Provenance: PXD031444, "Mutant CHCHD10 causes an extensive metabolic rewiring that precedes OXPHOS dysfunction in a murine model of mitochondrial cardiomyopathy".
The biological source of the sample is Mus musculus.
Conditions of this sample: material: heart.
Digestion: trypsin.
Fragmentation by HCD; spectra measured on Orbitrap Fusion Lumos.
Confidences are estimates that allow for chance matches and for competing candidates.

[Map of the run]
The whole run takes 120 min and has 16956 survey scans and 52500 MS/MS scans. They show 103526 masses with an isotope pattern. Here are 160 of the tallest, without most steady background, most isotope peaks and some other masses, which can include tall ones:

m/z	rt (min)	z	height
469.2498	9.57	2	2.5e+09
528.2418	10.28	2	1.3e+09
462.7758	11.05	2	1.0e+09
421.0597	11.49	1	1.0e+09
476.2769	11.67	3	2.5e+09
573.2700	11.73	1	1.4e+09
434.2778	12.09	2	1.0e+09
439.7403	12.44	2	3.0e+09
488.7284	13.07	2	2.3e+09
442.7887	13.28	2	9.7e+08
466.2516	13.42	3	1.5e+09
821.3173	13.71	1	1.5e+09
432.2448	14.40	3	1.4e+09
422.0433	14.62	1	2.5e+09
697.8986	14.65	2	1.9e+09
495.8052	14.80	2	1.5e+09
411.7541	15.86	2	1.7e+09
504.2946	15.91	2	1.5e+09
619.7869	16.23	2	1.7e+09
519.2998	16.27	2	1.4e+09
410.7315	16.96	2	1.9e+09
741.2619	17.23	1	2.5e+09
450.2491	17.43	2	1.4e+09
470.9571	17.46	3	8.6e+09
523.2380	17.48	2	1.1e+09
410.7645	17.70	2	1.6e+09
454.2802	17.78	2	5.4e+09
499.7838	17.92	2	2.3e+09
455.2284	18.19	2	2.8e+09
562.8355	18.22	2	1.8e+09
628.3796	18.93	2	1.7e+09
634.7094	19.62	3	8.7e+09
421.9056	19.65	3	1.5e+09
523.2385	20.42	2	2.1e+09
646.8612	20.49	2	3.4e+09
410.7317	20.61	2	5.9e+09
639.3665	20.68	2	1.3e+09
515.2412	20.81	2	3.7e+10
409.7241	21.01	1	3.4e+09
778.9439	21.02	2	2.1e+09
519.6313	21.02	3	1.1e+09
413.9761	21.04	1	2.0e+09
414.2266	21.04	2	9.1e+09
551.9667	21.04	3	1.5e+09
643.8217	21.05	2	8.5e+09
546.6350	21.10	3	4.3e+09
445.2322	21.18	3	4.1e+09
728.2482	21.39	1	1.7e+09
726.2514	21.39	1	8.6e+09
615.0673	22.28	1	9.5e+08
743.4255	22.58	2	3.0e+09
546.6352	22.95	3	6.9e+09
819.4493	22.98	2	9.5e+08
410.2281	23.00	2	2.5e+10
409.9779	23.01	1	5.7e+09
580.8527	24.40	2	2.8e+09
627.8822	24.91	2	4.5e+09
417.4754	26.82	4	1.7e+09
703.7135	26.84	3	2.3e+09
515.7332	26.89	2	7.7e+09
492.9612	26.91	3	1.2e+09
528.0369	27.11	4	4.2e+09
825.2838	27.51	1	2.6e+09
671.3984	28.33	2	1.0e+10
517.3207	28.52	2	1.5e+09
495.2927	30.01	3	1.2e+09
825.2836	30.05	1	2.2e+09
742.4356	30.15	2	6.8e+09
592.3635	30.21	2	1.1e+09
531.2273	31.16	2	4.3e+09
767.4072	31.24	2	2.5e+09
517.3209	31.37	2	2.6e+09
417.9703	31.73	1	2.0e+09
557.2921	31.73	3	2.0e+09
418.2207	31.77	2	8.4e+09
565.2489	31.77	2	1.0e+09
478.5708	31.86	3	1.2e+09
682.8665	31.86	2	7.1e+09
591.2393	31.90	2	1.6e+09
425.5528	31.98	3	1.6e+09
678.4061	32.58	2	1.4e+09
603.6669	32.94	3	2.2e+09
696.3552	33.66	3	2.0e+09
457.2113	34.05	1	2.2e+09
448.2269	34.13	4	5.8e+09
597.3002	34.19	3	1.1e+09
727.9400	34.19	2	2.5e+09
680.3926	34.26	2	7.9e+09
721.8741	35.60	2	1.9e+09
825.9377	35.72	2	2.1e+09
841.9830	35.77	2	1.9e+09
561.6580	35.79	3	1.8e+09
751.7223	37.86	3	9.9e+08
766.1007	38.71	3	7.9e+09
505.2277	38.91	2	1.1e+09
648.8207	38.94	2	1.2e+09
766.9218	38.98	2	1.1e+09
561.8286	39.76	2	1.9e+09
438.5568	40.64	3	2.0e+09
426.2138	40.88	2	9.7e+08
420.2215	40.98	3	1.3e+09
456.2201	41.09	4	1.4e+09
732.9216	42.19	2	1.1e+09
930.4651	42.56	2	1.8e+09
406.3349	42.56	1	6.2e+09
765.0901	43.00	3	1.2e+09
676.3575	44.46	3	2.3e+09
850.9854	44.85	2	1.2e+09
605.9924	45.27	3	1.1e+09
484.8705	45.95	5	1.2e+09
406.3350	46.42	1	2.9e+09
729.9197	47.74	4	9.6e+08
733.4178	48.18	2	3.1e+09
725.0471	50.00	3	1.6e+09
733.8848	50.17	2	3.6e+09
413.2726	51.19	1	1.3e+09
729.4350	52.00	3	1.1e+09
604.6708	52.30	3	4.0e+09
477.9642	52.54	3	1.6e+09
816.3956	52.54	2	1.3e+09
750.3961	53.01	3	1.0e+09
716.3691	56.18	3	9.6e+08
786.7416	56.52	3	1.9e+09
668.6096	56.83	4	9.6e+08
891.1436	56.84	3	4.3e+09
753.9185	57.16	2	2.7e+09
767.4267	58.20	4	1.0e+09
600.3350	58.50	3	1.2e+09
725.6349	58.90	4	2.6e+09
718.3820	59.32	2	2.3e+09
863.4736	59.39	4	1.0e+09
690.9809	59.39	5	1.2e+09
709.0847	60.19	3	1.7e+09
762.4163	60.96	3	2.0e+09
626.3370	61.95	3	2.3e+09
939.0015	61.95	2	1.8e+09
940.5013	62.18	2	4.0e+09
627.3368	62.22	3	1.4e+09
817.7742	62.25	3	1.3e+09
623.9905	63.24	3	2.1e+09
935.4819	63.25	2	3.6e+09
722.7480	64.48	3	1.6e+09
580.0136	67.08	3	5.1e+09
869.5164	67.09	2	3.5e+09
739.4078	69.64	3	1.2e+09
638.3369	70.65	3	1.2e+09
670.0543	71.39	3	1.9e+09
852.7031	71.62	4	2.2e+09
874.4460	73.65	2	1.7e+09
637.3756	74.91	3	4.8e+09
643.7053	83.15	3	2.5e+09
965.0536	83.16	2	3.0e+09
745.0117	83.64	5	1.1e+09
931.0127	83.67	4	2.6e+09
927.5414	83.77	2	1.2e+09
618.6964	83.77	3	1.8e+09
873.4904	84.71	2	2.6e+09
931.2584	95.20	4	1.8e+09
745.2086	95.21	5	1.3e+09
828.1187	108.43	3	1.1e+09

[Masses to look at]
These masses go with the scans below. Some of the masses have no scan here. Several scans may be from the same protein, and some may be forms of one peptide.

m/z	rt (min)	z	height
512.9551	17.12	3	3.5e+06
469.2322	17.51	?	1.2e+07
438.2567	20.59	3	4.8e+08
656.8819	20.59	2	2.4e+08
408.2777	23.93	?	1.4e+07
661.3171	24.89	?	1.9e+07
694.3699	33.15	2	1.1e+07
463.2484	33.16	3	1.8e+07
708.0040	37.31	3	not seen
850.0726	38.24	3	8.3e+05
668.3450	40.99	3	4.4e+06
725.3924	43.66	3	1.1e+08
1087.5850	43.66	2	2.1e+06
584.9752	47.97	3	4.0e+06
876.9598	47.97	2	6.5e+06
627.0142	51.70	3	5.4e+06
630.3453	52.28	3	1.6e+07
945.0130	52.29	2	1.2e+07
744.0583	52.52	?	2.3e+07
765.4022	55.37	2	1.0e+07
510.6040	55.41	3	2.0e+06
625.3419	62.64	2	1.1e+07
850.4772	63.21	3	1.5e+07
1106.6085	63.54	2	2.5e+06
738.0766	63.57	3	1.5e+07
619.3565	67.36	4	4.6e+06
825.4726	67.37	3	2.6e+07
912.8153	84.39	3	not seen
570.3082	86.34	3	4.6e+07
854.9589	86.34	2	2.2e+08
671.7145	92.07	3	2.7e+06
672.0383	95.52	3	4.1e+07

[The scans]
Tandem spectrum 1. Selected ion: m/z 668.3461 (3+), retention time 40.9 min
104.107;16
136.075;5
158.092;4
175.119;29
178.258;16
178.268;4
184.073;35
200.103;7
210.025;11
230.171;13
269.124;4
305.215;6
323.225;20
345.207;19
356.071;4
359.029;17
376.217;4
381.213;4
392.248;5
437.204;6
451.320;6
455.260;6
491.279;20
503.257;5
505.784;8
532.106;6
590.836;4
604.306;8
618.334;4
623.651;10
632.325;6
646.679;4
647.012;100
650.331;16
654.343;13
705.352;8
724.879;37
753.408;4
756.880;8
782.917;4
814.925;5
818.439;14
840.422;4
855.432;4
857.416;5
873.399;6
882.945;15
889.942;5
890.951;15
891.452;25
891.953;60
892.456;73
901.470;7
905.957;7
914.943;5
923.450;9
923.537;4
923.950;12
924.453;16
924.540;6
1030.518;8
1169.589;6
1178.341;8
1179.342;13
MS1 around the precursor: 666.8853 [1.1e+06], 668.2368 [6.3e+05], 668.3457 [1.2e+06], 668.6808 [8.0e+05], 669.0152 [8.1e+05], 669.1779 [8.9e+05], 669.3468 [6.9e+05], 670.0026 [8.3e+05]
Peptide: [TMTpro]-ADYVREM[Oxidation]LTTQAER (prob. 99%)
Source protein: Myosin regulatory light chain 2, ventricular/cardiac muscle isoform (Myl2, P51667)
Peak assignments:
136.075	immonium Y
158.092	y1-17
175.119	y1
305.215	tag ion
455.260	b5^2
491.279	b2
503.257	y4
604.306	y5
647.012	parent-64^3
654.343	b3
705.352	y6
724.879	y12-64^2
753.408	b4
756.880	y12^2
814.925	b11^2
818.439	y7
901.470	y8-64
905.957	b13-18^2
1030.518	y9-64

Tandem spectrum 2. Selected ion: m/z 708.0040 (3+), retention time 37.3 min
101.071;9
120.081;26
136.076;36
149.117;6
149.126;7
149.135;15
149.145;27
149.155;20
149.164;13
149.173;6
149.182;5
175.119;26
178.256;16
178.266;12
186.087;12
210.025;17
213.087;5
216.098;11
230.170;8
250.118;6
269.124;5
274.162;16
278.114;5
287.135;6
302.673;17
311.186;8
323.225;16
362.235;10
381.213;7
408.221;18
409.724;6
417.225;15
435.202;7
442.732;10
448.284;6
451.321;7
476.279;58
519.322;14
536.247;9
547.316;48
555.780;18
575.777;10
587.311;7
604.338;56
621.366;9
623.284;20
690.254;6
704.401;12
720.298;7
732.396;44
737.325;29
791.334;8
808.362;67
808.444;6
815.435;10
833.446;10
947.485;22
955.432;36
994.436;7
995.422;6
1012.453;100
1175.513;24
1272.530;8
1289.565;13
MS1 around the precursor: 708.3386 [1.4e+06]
Peptide: [TMTpro]-GNAGQTNYGFANSTMER (prob. 99%)
Source protein: Fatty acid synthase (Fasn, P19096)
Peak assignments:
101.071	immonium Q
120.081	immonium F
136.076	immonium Y
175.119	y1
186.087	int. NA
216.098	int. TN
250.118	int. NY-28
278.114	int. NY
287.135	y2-17
362.235	b1
435.202	y3
448.284	a2
476.279	b2
519.322	a3
536.247	y4
547.316	b3
587.311	b4-17
604.338	b4
623.284	y5
704.401	a5
720.298	y6-17
732.396	b5
737.325	y6
791.334	y7-17
808.362	y7
815.435	b6-18
833.446	b6
947.485	b7
955.432	y8
994.436	y9-18
995.422	y9-17
1012.453	y9
1175.513	y10
1272.530	y11-17
1289.565	y11

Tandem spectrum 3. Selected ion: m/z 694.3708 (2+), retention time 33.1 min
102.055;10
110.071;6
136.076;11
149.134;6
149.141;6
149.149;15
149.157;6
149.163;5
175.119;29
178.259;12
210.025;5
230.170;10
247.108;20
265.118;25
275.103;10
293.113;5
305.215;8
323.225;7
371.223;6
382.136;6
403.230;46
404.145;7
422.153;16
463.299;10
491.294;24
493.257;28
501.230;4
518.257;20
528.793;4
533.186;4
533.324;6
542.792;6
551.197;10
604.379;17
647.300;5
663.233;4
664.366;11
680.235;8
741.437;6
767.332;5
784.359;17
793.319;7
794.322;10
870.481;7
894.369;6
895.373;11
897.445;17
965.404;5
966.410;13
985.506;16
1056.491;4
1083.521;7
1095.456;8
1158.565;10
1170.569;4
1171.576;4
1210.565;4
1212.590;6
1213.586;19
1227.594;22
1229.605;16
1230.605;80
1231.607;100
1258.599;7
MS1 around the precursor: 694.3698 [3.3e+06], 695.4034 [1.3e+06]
Peptide: [TMTpro]-WIHEDVER (prob. 99%)
Source protein: Calumenin (Calu, O35887)
Peak assignments:
102.055	immonium E
110.071	immonium H
175.119	y1
305.215	tag ion
382.136	int. HED
403.230	y3
463.299	a1
491.294	b1
493.257	b5^2
501.230	y4-17
518.257	y4
542.792	b6^2
604.379	b2
647.300	y5
741.437	b3
767.332	y6-17
784.359	y6
870.481	b4
897.445	y7
985.506	b5

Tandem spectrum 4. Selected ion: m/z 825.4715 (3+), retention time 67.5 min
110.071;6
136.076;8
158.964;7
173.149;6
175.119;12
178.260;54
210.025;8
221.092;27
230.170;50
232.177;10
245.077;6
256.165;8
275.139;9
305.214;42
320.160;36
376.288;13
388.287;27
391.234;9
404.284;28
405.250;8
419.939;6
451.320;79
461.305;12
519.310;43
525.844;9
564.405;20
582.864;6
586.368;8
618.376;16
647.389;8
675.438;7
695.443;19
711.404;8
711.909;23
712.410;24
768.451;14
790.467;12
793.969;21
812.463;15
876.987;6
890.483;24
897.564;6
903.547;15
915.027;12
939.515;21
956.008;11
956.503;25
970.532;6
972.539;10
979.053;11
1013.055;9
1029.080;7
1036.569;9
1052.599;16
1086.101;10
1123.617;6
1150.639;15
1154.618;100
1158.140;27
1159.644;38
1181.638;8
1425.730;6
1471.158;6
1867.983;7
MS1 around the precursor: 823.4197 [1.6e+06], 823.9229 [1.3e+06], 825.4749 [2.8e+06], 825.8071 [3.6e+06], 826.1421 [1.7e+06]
Peptide: [TMTpro]-VN[Deamidated]VK[TMTpro]NEEIDEMIK[TMTpro] (prob. 99%)
Source protein: Myosin regulatory light chain 2, ventricular/cardiac muscle isoform (Myl2, P51667)
Peak assignments:
305.214	tag ion
376.288	a1
404.284	b1
451.320	y1
519.310	b2
525.844	b4^2
564.405	y2
582.864	b5^2
618.376	b3
647.389	b6^2
695.443	y3
711.909	b7^2
712.410	b7^2 M+1
768.451	b8^2
890.483	b10^2
939.515	y5
956.008	b11^2
1052.599	y6
1181.638	y7

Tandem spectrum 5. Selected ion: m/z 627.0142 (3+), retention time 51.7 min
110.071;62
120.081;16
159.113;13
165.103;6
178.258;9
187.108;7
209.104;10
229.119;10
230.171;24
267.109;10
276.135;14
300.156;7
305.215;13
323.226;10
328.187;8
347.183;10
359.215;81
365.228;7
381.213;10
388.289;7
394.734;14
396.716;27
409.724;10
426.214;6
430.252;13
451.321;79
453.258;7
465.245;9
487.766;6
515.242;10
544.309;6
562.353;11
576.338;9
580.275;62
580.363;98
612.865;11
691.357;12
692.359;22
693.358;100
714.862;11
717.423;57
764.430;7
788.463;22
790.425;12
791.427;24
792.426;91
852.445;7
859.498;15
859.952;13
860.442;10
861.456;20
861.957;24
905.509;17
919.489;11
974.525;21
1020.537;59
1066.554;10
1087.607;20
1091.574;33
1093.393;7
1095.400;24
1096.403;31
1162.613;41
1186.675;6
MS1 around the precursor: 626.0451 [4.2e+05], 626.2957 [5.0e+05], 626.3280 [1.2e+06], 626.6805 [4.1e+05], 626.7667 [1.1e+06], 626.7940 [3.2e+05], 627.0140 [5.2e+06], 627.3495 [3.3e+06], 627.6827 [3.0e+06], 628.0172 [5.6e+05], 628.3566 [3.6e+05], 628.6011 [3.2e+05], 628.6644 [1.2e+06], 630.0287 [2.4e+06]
Peptide: [TMTpro]-C[Carbamidomethyl]DLVLDAAHEK[TMTpro] (prob. 99%)
Source protein: Ataxin-2 (Atxn2, O70305)
Peak assignments:
110.071	immonium H
209.104	int. AH
229.119	int. DL
267.109	int. HE
300.156	int. LDA
305.215	tag ion
328.187	int. DLV
359.215	y3^2
394.734	y4^2
430.252	y5^2
451.321	y1
465.245	b1
487.766	y6^2
544.309	y7^2
562.353	y2-18
580.275	b2
580.363	y2
693.358	b3
714.862	b10^2
717.423	y3
764.430	a4
788.463	y4
792.426	b4
859.498	y5
905.509	b5
974.525	y6
1020.537	b6
1087.607	y7
1091.574	b7
1162.613	b8
1186.675	y8

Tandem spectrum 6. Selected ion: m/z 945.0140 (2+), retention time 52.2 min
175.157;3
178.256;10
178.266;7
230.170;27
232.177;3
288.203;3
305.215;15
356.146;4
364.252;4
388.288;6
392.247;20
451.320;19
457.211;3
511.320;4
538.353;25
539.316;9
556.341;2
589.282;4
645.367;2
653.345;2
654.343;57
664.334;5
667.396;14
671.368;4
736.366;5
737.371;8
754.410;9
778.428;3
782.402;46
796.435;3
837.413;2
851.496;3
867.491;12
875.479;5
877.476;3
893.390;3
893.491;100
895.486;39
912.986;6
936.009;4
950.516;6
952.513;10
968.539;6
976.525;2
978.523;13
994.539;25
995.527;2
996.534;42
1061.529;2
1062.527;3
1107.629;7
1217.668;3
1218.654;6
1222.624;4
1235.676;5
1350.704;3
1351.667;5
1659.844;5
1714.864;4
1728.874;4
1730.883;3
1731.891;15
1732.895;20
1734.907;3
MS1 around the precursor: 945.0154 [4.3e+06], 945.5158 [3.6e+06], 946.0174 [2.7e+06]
Peptide: [TMTpro]-SFDQLTPEESK[TMTpro] (prob. 99%)
Source protein: Calumenin (Calu, O35887)
Peak assignments:
305.215	tag ion
356.146	int. PEE
364.252	a1
392.247	b1
451.320	y1
511.320	a2
538.353	y2
539.316	b2
654.343	b3
667.396	y3
754.410	a4
778.428	y4-18
782.402	b4
796.435	y4
867.491	a5
875.479	y5-18
877.476	b5-18
893.491	y5
895.486	b5
936.009	parent-18^2
968.539	a6
976.525	y6-18
978.523	b6-18
994.539	y6
996.534	b6
1107.629	y7
1217.668	y8-18
1218.654	y8-17
1222.624	b8
1235.676	y8
1350.704	y9
1351.667	b9

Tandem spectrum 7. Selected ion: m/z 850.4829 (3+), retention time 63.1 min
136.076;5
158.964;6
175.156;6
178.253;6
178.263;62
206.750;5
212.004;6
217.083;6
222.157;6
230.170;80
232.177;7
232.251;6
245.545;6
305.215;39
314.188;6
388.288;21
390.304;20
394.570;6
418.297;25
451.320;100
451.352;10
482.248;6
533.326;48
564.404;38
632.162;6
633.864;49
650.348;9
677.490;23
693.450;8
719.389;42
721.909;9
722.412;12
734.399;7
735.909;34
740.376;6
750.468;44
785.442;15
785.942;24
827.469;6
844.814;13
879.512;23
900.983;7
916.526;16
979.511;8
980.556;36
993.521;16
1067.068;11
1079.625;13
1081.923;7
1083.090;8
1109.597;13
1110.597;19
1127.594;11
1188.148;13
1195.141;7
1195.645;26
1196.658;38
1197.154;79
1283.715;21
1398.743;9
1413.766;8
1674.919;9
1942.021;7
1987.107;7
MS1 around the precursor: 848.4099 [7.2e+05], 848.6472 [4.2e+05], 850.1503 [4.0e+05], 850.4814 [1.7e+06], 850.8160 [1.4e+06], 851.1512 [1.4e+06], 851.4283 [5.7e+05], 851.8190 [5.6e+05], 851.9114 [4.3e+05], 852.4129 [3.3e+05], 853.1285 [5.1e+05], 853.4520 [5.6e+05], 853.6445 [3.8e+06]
Peptide: [TMTpro]-IDADK[TMTpro]DGFVTEGELK[TMTpro] (prob. 99%)
Source protein: a variant or close relative of Calumenin (Calu, O35887)
Peak assignments:
305.215	tag ion
390.304	a1
418.297	b1
451.320	y1
533.326	b2
564.404	y2
633.864	b6^2
693.450	y3
719.389	b4
734.399	int. DADK[TMTpro]
735.909	b8^2
750.468	y4
785.442	b9^2
785.942	b9^2 M+1
879.512	y5
980.556	y6
993.521	b13^2
1079.625	y7
1283.715	y9
1398.743	y10

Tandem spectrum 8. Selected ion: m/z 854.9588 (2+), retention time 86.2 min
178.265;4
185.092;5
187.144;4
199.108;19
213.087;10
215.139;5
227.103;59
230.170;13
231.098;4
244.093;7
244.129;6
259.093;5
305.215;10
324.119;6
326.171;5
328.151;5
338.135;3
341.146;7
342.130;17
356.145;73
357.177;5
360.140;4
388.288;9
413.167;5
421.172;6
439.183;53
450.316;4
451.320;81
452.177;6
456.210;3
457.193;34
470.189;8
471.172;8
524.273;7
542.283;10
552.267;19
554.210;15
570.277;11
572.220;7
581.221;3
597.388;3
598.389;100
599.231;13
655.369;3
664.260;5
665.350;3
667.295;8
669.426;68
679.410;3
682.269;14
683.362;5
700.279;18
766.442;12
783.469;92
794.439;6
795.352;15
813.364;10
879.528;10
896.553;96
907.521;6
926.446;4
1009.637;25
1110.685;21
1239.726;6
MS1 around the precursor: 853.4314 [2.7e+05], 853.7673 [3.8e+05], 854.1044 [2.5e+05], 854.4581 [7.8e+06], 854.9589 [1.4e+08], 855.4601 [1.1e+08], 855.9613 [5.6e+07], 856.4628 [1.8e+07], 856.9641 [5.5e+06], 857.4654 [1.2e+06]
Peptide: GADPEETILNAFK[TMTpro] (prob. 99%)
Source protein: Myosin regulatory light chain 2, ventricular/cardiac muscle isoform (Myl2, P51667)
Peak assignments:
185.092	int. DP-28
187.144	int. TI-28
199.108	int. PE-28
213.087	int. DP
215.139	int. TI
227.103	int. PE
231.098	int. ET
244.093	b3
259.093	int. EE
305.215	tag ion
324.119	int. DPE-18
338.135	int. PEE-18
341.146	b4
342.130	int. DPE
356.145	int. PEE
360.140	int. EET
413.167	int. ADPE
451.320	y1
452.177	b5-18
457.193	int. PEET
470.189	b5
471.172	int. DPEE
570.277	int. PEETI
581.221	b6-18
598.389	y2
599.231	b6
669.426	y3
682.269	b7-18
683.362	int. PEETIL
700.279	b7
766.442	y4-17
783.469	y4
795.352	b8-18
813.364	b8
879.528	y5-17
896.553	y5
926.446	b9
1009.637	y6
1110.685	y7
1239.726	y8

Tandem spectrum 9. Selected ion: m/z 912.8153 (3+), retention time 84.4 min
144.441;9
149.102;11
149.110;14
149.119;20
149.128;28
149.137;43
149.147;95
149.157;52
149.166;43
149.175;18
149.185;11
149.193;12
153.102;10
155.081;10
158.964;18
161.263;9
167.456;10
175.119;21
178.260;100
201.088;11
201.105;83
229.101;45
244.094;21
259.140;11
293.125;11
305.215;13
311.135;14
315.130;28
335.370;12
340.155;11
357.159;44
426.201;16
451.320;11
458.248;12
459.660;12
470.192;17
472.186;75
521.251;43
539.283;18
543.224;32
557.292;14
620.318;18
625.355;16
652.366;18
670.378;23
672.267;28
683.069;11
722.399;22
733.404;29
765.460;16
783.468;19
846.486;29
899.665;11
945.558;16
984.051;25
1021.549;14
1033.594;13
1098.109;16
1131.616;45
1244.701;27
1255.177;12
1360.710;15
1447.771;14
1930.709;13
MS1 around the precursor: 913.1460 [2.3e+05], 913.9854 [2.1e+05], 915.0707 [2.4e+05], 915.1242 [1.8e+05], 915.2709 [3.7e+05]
Peptide: unknown

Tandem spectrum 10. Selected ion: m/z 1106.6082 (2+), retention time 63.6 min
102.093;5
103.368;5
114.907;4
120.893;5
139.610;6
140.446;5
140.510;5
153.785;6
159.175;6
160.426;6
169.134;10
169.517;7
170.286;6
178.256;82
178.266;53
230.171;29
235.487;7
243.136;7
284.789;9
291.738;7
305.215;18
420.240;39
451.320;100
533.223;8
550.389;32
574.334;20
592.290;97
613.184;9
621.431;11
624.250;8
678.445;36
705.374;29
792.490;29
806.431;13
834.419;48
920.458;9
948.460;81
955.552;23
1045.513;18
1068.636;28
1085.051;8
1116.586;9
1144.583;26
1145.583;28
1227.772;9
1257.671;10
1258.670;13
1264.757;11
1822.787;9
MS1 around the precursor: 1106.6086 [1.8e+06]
Peptide: [TMTpro]-DGDLENPVLYNGAVK[TMTpro] (prob. 99%)
Source protein: Endoplasmic reticulum resident protein 29 (Erp29, P57759)
Peak assignments:
243.136	int. LE
305.215	tag ion
420.240	b1
451.320	y1
550.389	y2
592.290	b3
621.431	y3
678.445	y4
705.374	b4
792.490	y5
834.419	b5
948.460	b6
955.552	y6
1045.513	b7
1068.636	y7
1116.586	a8
1144.583	b8
1145.583	b8 M+1
1257.671	b9
1258.670	b9 M+1
1264.757	y9

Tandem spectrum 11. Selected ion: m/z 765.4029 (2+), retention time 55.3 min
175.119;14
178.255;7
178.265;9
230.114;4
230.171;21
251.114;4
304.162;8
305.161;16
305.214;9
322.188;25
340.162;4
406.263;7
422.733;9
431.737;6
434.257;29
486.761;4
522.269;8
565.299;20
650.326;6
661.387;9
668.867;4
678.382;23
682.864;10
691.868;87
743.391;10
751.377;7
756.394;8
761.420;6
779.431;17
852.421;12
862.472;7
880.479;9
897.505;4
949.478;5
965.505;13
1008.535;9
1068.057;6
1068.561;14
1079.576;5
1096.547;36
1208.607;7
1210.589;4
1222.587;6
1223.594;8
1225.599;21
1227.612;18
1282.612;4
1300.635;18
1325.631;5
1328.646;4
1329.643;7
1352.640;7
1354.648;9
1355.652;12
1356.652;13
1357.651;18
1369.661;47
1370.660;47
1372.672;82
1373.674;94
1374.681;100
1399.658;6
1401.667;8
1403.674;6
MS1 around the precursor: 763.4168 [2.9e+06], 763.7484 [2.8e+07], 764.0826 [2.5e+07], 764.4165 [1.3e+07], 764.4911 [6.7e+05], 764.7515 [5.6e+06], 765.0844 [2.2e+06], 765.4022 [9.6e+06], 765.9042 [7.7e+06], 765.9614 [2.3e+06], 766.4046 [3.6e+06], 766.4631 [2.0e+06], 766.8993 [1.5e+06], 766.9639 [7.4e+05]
Peptide: [TMTpro]-EMLTTQAERF (prob. 99%)
Source protein: Myosin regulatory light chain 2, ventricular/cardiac muscle isoform (Myl2, P51667)
Peak assignments:
305.161	y2-17
305.214	tag ion
322.188	y2
406.263	a1
434.257	b1
522.269	y4
565.299	b2
650.326	y5
678.382	b3
682.864	b9^2
751.377	y6
756.394	parent-18^2
761.420	b4-18
779.431	b4
852.421	y7
862.472	b5-18
880.479	b5
965.505	y8
1008.535	b6
1079.576	b7
1096.547	y9
1208.607	b8

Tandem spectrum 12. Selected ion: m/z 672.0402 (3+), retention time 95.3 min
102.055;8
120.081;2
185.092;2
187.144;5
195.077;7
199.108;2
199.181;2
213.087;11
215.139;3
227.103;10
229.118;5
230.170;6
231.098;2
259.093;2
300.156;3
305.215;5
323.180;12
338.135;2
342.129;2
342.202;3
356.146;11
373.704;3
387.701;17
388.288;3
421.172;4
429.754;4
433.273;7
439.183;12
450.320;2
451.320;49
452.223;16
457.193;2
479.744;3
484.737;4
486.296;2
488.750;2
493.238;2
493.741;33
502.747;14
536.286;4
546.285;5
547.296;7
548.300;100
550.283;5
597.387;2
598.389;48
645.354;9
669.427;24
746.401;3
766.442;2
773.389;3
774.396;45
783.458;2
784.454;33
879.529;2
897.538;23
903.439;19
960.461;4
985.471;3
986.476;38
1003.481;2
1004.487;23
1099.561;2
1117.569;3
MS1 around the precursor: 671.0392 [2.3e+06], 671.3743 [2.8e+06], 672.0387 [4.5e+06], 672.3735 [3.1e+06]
Compared with scan 8, the neutral mass is about 305.20 Da heavier. The peaks in common include scan 8's y1, y2 and y3.
Peptide: [TMTpro]-GADPEETILN[Deamidated]AFK[TMTpro] (prob. 99%)
Source protein: Myosin regulatory light chain 2, ventricular/cardiac muscle isoform (Myl2, P51667)
Peak assignments:
102.055	immonium E
120.081	immonium F
185.092	int. DP-28
187.144	int. TI-28
199.108	int. PE-28
213.087	int. DP
215.139	int. TI
227.103	int. PE
229.118	int. LN[Deamidated]
231.098	int. ET
259.093	int. EE
300.156	int. LN[Deamidated]A
305.215	tag ion
338.135	int. PEE-18
342.129	int. DPE
342.202	int. ILN[Deamidated]
356.146	int. PEE
433.273	b2
451.320	y1
457.193	int. PEET
548.300	b3
598.389	y2
645.354	b4
669.427	y3
746.401	a5
766.442	y4-18
774.396	b5
784.454	y4
897.538	y5
903.439	b6
986.476	b7-18
1004.487	b7
1099.561	b8-18
1117.569	b8

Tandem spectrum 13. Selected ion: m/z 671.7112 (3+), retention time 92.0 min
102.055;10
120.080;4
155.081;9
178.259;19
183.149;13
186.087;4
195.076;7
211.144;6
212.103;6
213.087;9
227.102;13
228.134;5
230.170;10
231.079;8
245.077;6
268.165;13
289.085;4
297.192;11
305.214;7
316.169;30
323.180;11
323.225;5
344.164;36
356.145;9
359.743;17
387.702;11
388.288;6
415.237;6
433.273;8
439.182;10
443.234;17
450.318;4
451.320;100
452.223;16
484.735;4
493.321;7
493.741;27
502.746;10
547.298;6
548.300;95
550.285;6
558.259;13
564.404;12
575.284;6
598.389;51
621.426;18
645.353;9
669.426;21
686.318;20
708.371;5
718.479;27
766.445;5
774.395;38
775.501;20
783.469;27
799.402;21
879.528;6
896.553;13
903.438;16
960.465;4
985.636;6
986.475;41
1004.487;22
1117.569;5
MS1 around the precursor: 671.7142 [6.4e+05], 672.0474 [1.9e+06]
Against scan 8, the neutral mass is about 304.21 Da heavier. Recurring here: scan 8's y1, y2, y3, y4 and y5. Moved by the same mass: that scan's b3 to 548.300, b4 to 645.353, b5 to 774.395, b6 to 903.438, b7 to 1004.487.
Peptide: [TMTpro]-GADPEETILNAFK[TMTpro] (prob. 99%)
Source protein: Myosin regulatory light chain 2, ventricular/cardiac muscle isoform (Myl2, P51667)
Peak assignments:
102.055	immonium E
120.080	immonium F
186.087	int. NA
213.087	int. DP
227.102	int. PE
228.134	int. LN
305.214	tag ion
356.145	int. PEE
433.273	b2
451.320	y1
548.300	b3
598.389	y2
645.353	b4
669.426	y3
766.445	y4-17
774.395	b5
783.469	y4
879.528	y5-17
896.553	y5
903.438	b6
986.475	b7-18
1004.487	b7
1117.569	b8

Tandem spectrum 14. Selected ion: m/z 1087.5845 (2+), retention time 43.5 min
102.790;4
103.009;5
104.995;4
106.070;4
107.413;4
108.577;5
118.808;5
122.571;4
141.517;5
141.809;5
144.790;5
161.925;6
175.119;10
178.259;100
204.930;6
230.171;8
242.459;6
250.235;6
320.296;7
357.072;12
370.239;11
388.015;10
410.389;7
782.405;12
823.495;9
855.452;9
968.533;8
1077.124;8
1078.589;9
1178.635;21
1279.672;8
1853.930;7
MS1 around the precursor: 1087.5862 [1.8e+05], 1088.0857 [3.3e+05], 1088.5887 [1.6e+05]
Relative to scan 6, the neutral mass is about 285.14 Da heavier. Recurring here: that scan's b4. Shifted by that mass: that scan's y2 to 823.495 (y4 here), y5 to 1178.635 (y7 here), y6 to 1279.672 (y8 here).
Peptide: [TMTpro]-SFDQLTPEESK[TMTpro]ER (prob. 90%)
Source protein: Calumenin (Calu, O35887)
Peak assignments:
175.119	y1
782.405	b4
823.495	y4
1178.635	y7
1279.672	y8

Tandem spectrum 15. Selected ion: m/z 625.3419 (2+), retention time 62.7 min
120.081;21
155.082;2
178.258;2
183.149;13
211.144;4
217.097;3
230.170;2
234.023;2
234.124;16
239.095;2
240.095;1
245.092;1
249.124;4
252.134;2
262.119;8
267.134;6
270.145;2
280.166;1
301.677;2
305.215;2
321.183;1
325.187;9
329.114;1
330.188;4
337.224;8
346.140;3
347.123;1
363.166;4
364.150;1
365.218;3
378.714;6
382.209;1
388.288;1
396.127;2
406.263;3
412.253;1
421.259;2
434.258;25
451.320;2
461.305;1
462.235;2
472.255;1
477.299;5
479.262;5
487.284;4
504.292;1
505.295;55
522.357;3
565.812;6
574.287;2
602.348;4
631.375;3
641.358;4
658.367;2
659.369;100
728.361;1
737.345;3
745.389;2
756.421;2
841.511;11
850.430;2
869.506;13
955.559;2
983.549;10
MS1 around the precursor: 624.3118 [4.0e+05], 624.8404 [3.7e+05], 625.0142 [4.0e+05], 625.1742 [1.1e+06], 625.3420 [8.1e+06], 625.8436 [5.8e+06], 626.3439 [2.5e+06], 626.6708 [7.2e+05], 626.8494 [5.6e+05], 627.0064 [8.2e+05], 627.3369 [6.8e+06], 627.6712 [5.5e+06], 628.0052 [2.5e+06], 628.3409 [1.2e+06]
Peptide: [TMTpro]-EAPGPINFT (prob. 99%)
Source protein: Myosin regulatory light chain 2, ventricular/cardiac muscle isoform (Myl2, P51667) (or a close relative)
Peak assignments:
120.081	immonium F
155.082	int. PG
183.149	int. PI-28
211.144	int. PI
234.124	int. NF-28
249.124	y2-18
252.134	int. PGP
262.119	int. NF
267.134	y2
305.215	tag ion
325.187	int. PIN
363.166	y3-18
364.150	y3-17
365.218	int. PGPI
382.209	int. GPIN
406.263	a1
434.258	b1
472.255	int. PINF
477.299	a2
479.262	int. PGPIN
487.284	b2-18
505.295	b2
574.287	y5-17
602.348	b3
631.375	a4
641.358	b4-18
659.369	b4
728.361	y7-17
745.389	y7
756.421	b5
841.511	a6
869.506	b6
955.559	a7
983.549	b7

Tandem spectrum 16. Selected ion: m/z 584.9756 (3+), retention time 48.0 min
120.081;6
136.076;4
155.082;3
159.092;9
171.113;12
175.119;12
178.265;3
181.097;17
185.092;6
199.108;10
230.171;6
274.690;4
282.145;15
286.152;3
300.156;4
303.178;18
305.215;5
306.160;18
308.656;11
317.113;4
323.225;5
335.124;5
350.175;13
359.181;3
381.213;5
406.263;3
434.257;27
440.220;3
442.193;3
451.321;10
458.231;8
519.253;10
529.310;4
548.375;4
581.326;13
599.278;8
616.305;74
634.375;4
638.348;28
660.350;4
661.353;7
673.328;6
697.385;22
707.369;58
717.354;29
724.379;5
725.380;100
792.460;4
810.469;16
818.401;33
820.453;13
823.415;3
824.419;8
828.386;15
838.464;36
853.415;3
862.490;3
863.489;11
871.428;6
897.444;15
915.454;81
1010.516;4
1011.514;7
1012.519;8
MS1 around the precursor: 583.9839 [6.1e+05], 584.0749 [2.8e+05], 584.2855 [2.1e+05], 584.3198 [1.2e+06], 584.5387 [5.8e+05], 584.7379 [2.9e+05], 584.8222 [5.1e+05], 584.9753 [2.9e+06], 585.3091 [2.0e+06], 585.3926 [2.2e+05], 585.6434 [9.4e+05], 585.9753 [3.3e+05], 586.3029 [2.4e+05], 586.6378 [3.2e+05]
Peptide: [TMTpro]-EFGSLPTTPSEQR (prob. 99%)
Source protein: Syntaxin-7 (Stx7, O70439)
Peak assignments:
120.081	immonium F
171.113	int. PT-28
175.119	y1
181.097	int. PT-18
185.092	int. PS
199.108	int. PT
282.145	int. PTT-18
286.152	y2-17
300.156	int. PTT
303.178	y2
305.215	tag ion
308.656	y5^2
350.175	y6-18^2
359.181	y6^2
406.263	a1
434.257	b1
442.193	int. PSEQ
458.231	y8^2
519.253	y4
581.326	b2
599.278	y5-17
616.305	y5
638.348	b3
697.385	a4
707.369	b4-18
717.354	y6
725.380	b4
810.469	a5
818.401	y7
820.453	b5-18
838.464	b5
897.444	y8-18
915.454	y8
1011.514	y9-17
1012.519	y9-17 M+1

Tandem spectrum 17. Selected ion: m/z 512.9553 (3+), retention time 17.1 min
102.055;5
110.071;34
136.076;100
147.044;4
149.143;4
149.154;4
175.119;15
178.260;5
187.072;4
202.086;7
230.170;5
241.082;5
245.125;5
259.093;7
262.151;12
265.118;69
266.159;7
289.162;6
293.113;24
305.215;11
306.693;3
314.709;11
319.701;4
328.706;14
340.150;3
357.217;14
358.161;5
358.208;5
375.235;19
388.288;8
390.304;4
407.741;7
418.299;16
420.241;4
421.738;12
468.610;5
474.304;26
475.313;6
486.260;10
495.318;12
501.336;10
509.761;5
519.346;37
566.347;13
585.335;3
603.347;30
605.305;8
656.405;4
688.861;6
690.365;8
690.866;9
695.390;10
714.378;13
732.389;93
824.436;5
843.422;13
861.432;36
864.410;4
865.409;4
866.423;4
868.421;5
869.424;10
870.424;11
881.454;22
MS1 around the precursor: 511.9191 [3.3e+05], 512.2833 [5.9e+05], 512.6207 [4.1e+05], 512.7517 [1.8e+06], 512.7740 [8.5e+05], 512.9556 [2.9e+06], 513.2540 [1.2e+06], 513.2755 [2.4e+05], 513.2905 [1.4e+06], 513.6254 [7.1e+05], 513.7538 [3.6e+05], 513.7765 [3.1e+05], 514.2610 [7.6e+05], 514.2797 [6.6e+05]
Peptide: [TMTpro]-ITHGEEK[TMTpro]D (prob. 99%)
Source protein: Myosin regulatory light chain 2, ventricular/cardiac muscle isoform (Myl2, P51667) (or a close relative)
Peak assignments:
102.055	immonium E
110.071	immonium H
305.215	tag ion
319.701	b3-18^2
328.706	b3^2
357.217	b4^2
390.304	a1
418.299	b1
421.738	b5^2
486.260	b6^2
501.336	b2-18
509.761	y6^2
519.346	b2
566.347	y2
656.405	b3
695.390	y3
824.436	y4
881.454	y5

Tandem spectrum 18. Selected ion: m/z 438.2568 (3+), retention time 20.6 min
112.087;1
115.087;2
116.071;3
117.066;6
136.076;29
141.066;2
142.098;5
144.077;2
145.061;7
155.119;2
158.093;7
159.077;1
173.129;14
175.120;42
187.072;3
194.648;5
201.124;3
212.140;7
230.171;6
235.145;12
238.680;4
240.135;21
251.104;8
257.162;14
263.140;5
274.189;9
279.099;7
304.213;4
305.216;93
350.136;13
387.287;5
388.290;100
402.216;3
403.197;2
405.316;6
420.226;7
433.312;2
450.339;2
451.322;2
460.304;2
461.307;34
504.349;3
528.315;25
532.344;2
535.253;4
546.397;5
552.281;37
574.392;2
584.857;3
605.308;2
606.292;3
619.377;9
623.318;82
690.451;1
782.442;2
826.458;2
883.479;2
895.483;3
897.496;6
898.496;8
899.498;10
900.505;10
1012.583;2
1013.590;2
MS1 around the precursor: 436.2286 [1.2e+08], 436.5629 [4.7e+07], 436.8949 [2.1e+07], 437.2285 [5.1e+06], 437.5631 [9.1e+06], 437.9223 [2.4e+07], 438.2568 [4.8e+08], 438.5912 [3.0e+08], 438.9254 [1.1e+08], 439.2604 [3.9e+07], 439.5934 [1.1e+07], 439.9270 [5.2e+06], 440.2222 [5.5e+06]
Peptide: GSLK[TMTpro]ADYVR (prob. 99%)
Source protein: Myosin regulatory light chain 2, ventricular/cardiac muscle isoform (Myl2, P51667)
Peak assignments:
112.087	immonium R-17
117.066	a2
136.076	immonium Y
145.061	b2
158.093	y1-17
159.077	int. AD-28
173.129	int. SL-28
175.120	y1
187.072	int. AD
201.124	int. SL
235.145	int. YV-28
240.135	b3-18
251.104	int. DY-28
257.162	y2-17
263.140	int. YV
274.189	y2
279.099	int. DY
305.216	tag ion
350.136	int. ADY
420.226	y3-17
504.349	int. K[TMTpro]A
528.315	y6^2
535.253	y4-17
546.397	int. LK[TMTpro]
552.281	y4
584.857	y7^2
605.308	y5-18
606.292	y5-17
619.377	int. K[TMTpro]AD
623.318	y5
690.451	b4
782.442	int. K[TMTpro]ADY

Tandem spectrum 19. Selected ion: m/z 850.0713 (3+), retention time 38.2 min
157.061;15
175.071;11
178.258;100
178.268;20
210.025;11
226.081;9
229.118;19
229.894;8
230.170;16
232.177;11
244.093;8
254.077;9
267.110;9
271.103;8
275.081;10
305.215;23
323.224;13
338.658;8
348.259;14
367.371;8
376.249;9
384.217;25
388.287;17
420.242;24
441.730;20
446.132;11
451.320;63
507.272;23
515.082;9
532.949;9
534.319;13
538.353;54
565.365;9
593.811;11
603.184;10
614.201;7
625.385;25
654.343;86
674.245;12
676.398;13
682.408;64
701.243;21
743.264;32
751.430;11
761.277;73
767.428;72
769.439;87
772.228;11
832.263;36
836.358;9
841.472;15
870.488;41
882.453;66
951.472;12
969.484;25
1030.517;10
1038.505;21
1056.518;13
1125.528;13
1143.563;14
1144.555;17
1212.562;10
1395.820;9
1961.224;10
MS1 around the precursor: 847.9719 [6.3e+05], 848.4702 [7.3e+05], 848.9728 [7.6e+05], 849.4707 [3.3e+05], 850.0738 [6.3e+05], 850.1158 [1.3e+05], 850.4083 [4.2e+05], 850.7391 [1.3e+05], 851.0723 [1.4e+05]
Peptide: [TMTpro]-DSFIDSSSSSSNC[Carbamidomethyl]TSGSSK[TMTpro] (prob. 99%)
Source protein: Ataxin-2 (Atxn2, O70305)
Peak assignments:
157.061	int. SS-18
175.071	int. SS
229.118	int. ID
275.081	int. NC[Carbamidomethyl]
305.215	tag ion
420.242	b1
451.320	y1
507.272	b2
538.353	y2
625.385	y3
654.343	b3
682.408	y4
751.430	y5-18
767.428	b4
769.439	y5
870.488	y6
882.453	b5
951.472	b6-18
969.484	b6
1030.517	y7
1038.505	b7-18
1056.518	b7
1144.555	y8
1212.562	b9-18

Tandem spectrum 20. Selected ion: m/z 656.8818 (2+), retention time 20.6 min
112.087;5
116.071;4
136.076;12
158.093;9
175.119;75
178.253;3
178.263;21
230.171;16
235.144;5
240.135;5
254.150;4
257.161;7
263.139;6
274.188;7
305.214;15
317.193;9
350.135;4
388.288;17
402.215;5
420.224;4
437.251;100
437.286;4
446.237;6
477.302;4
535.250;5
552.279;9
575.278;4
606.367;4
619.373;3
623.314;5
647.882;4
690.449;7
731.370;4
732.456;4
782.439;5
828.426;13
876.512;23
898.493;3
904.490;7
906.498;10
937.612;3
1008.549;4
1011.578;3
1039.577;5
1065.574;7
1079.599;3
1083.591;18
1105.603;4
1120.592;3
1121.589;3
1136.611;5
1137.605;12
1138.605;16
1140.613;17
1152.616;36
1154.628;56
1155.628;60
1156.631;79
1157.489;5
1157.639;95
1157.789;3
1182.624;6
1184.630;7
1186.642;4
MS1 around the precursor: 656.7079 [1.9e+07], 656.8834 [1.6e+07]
Same neutral mass as scan 18, at another charge and at about the same time. The peaks in common include that scan's b4, y1, y2, y4 and y5.
Peptide: GSLK[TMTpro]ADYVR (prob. 99%)
Source protein: Myosin regulatory light chain 2, ventricular/cardiac muscle isoform (Myl2, P51667)
Peak assignments:
112.087	immonium R-17
136.076	immonium Y
158.093	y1-17
175.119	y1
240.135	b3-18
257.161	y2-17
274.188	y2
305.214	tag ion
350.135	int. ADY
420.224	y3-17
437.251	y3
535.250	y4-17
552.279	y4
619.373	int. K[TMTpro]AD
623.314	y5
647.882	parent-18^2
690.449	b4
732.456	int. LK[TMTpro]AD
782.439	int. K[TMTpro]ADY
876.512	b6
1011.578	a7
1039.577	b7

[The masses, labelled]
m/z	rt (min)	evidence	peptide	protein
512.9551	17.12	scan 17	[TMTpro]-ITHGEEK[TMTpro]D	Myl2 (or a close relative)
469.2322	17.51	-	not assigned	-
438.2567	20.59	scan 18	GSLK[TMTpro]ADYVR	Myl2
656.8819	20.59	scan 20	GSLK[TMTpro]ADYVR	Myl2
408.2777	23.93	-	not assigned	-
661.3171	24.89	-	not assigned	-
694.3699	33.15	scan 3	[TMTpro]-WIHEDVER	Calu
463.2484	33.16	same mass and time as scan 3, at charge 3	[TMTpro]-WIHEDVER	Calu
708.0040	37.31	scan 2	[TMTpro]-GNAGQTNYGFANSTMER	Fasn
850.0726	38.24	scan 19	[TMTpro]-DSFIDSSSSSSNC[Carbamidomethyl]TSGSSK[TMTpro]	Atxn2
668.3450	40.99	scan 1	[TMTpro]-ADYVREM[Oxidation]LTTQAER	Myl2
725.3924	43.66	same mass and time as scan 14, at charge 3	[TMTpro]-SFDQLTPEESK[TMTpro]ER	Calu
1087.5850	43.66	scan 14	[TMTpro]-SFDQLTPEESK[TMTpro]ER	Calu
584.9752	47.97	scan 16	[TMTpro]-EFGSLPTTPSEQR	Stx7
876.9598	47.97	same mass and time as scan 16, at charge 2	[TMTpro]-EFGSLPTTPSEQR	Stx7
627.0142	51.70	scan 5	[TMTpro]-C[Carbamidomethyl]DLVLDAAHEK[TMTpro]	Atxn2
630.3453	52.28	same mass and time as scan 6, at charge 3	[TMTpro]-SFDQLTPEESK[TMTpro]	Calu
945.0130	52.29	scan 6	[TMTpro]-SFDQLTPEESK[TMTpro]	Calu
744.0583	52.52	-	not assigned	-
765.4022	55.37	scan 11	[TMTpro]-EMLTTQAERF	Myl2
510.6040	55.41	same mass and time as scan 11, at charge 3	[TMTpro]-EMLTTQAERF	Myl2
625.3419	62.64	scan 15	[TMTpro]-EAPGPINFT	Myl2 (or a close relative)
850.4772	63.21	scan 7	[TMTpro]-IDADK[TMTpro]DGFVTEGELK[TMTpro]	a variant or close relative of Calu
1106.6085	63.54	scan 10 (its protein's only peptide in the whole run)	[TMTpro]-DGDLENPVLYNGAVK[TMTpro]	Erp29 (rests on one peptide)
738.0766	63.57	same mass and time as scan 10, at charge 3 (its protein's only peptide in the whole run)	[TMTpro]-DGDLENPVLYNGAVK[TMTpro]	Erp29 (rests on one peptide)
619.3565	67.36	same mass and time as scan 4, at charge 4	[TMTpro]-VN[Deamidated]VK[TMTpro]NEEIDEMIK[TMTpro]	Myl2
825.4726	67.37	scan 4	[TMTpro]-VN[Deamidated]VK[TMTpro]NEEIDEMIK[TMTpro]	Myl2
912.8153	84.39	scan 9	not assigned	-
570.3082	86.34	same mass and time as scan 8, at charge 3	GADPEETILNAFK[TMTpro]	Myl2
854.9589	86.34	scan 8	GADPEETILNAFK[TMTpro]	Myl2
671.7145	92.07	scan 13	[TMTpro]-GADPEETILNAFK[TMTpro]	Myl2
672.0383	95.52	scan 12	[TMTpro]-GADPEETILN[Deamidated]AFK[TMTpro]	Myl2

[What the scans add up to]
- Scans 1, 4, 8, 11, 12, 13, 15, 17, 18 and 20: 7 peptides of Myosin regulatory light chain 2, ventricular/cardiac muscle isoform (Myl2, P51667). These scans cover residues 59-80, 92-104, 112-130 and 159-166 of its 166 residues. 2 of the peptides could also come from a close relative.
- Scans 3, 6, 7 and 14: 4 peptides of Calumenin (Calu, O35887) or of its close relatives.
- Scans 5 and 19: 2 peptides of Ataxin-2 (Atxn2, O70305). These scans cover residues 271-281 and 811-829 of its 1285 residues.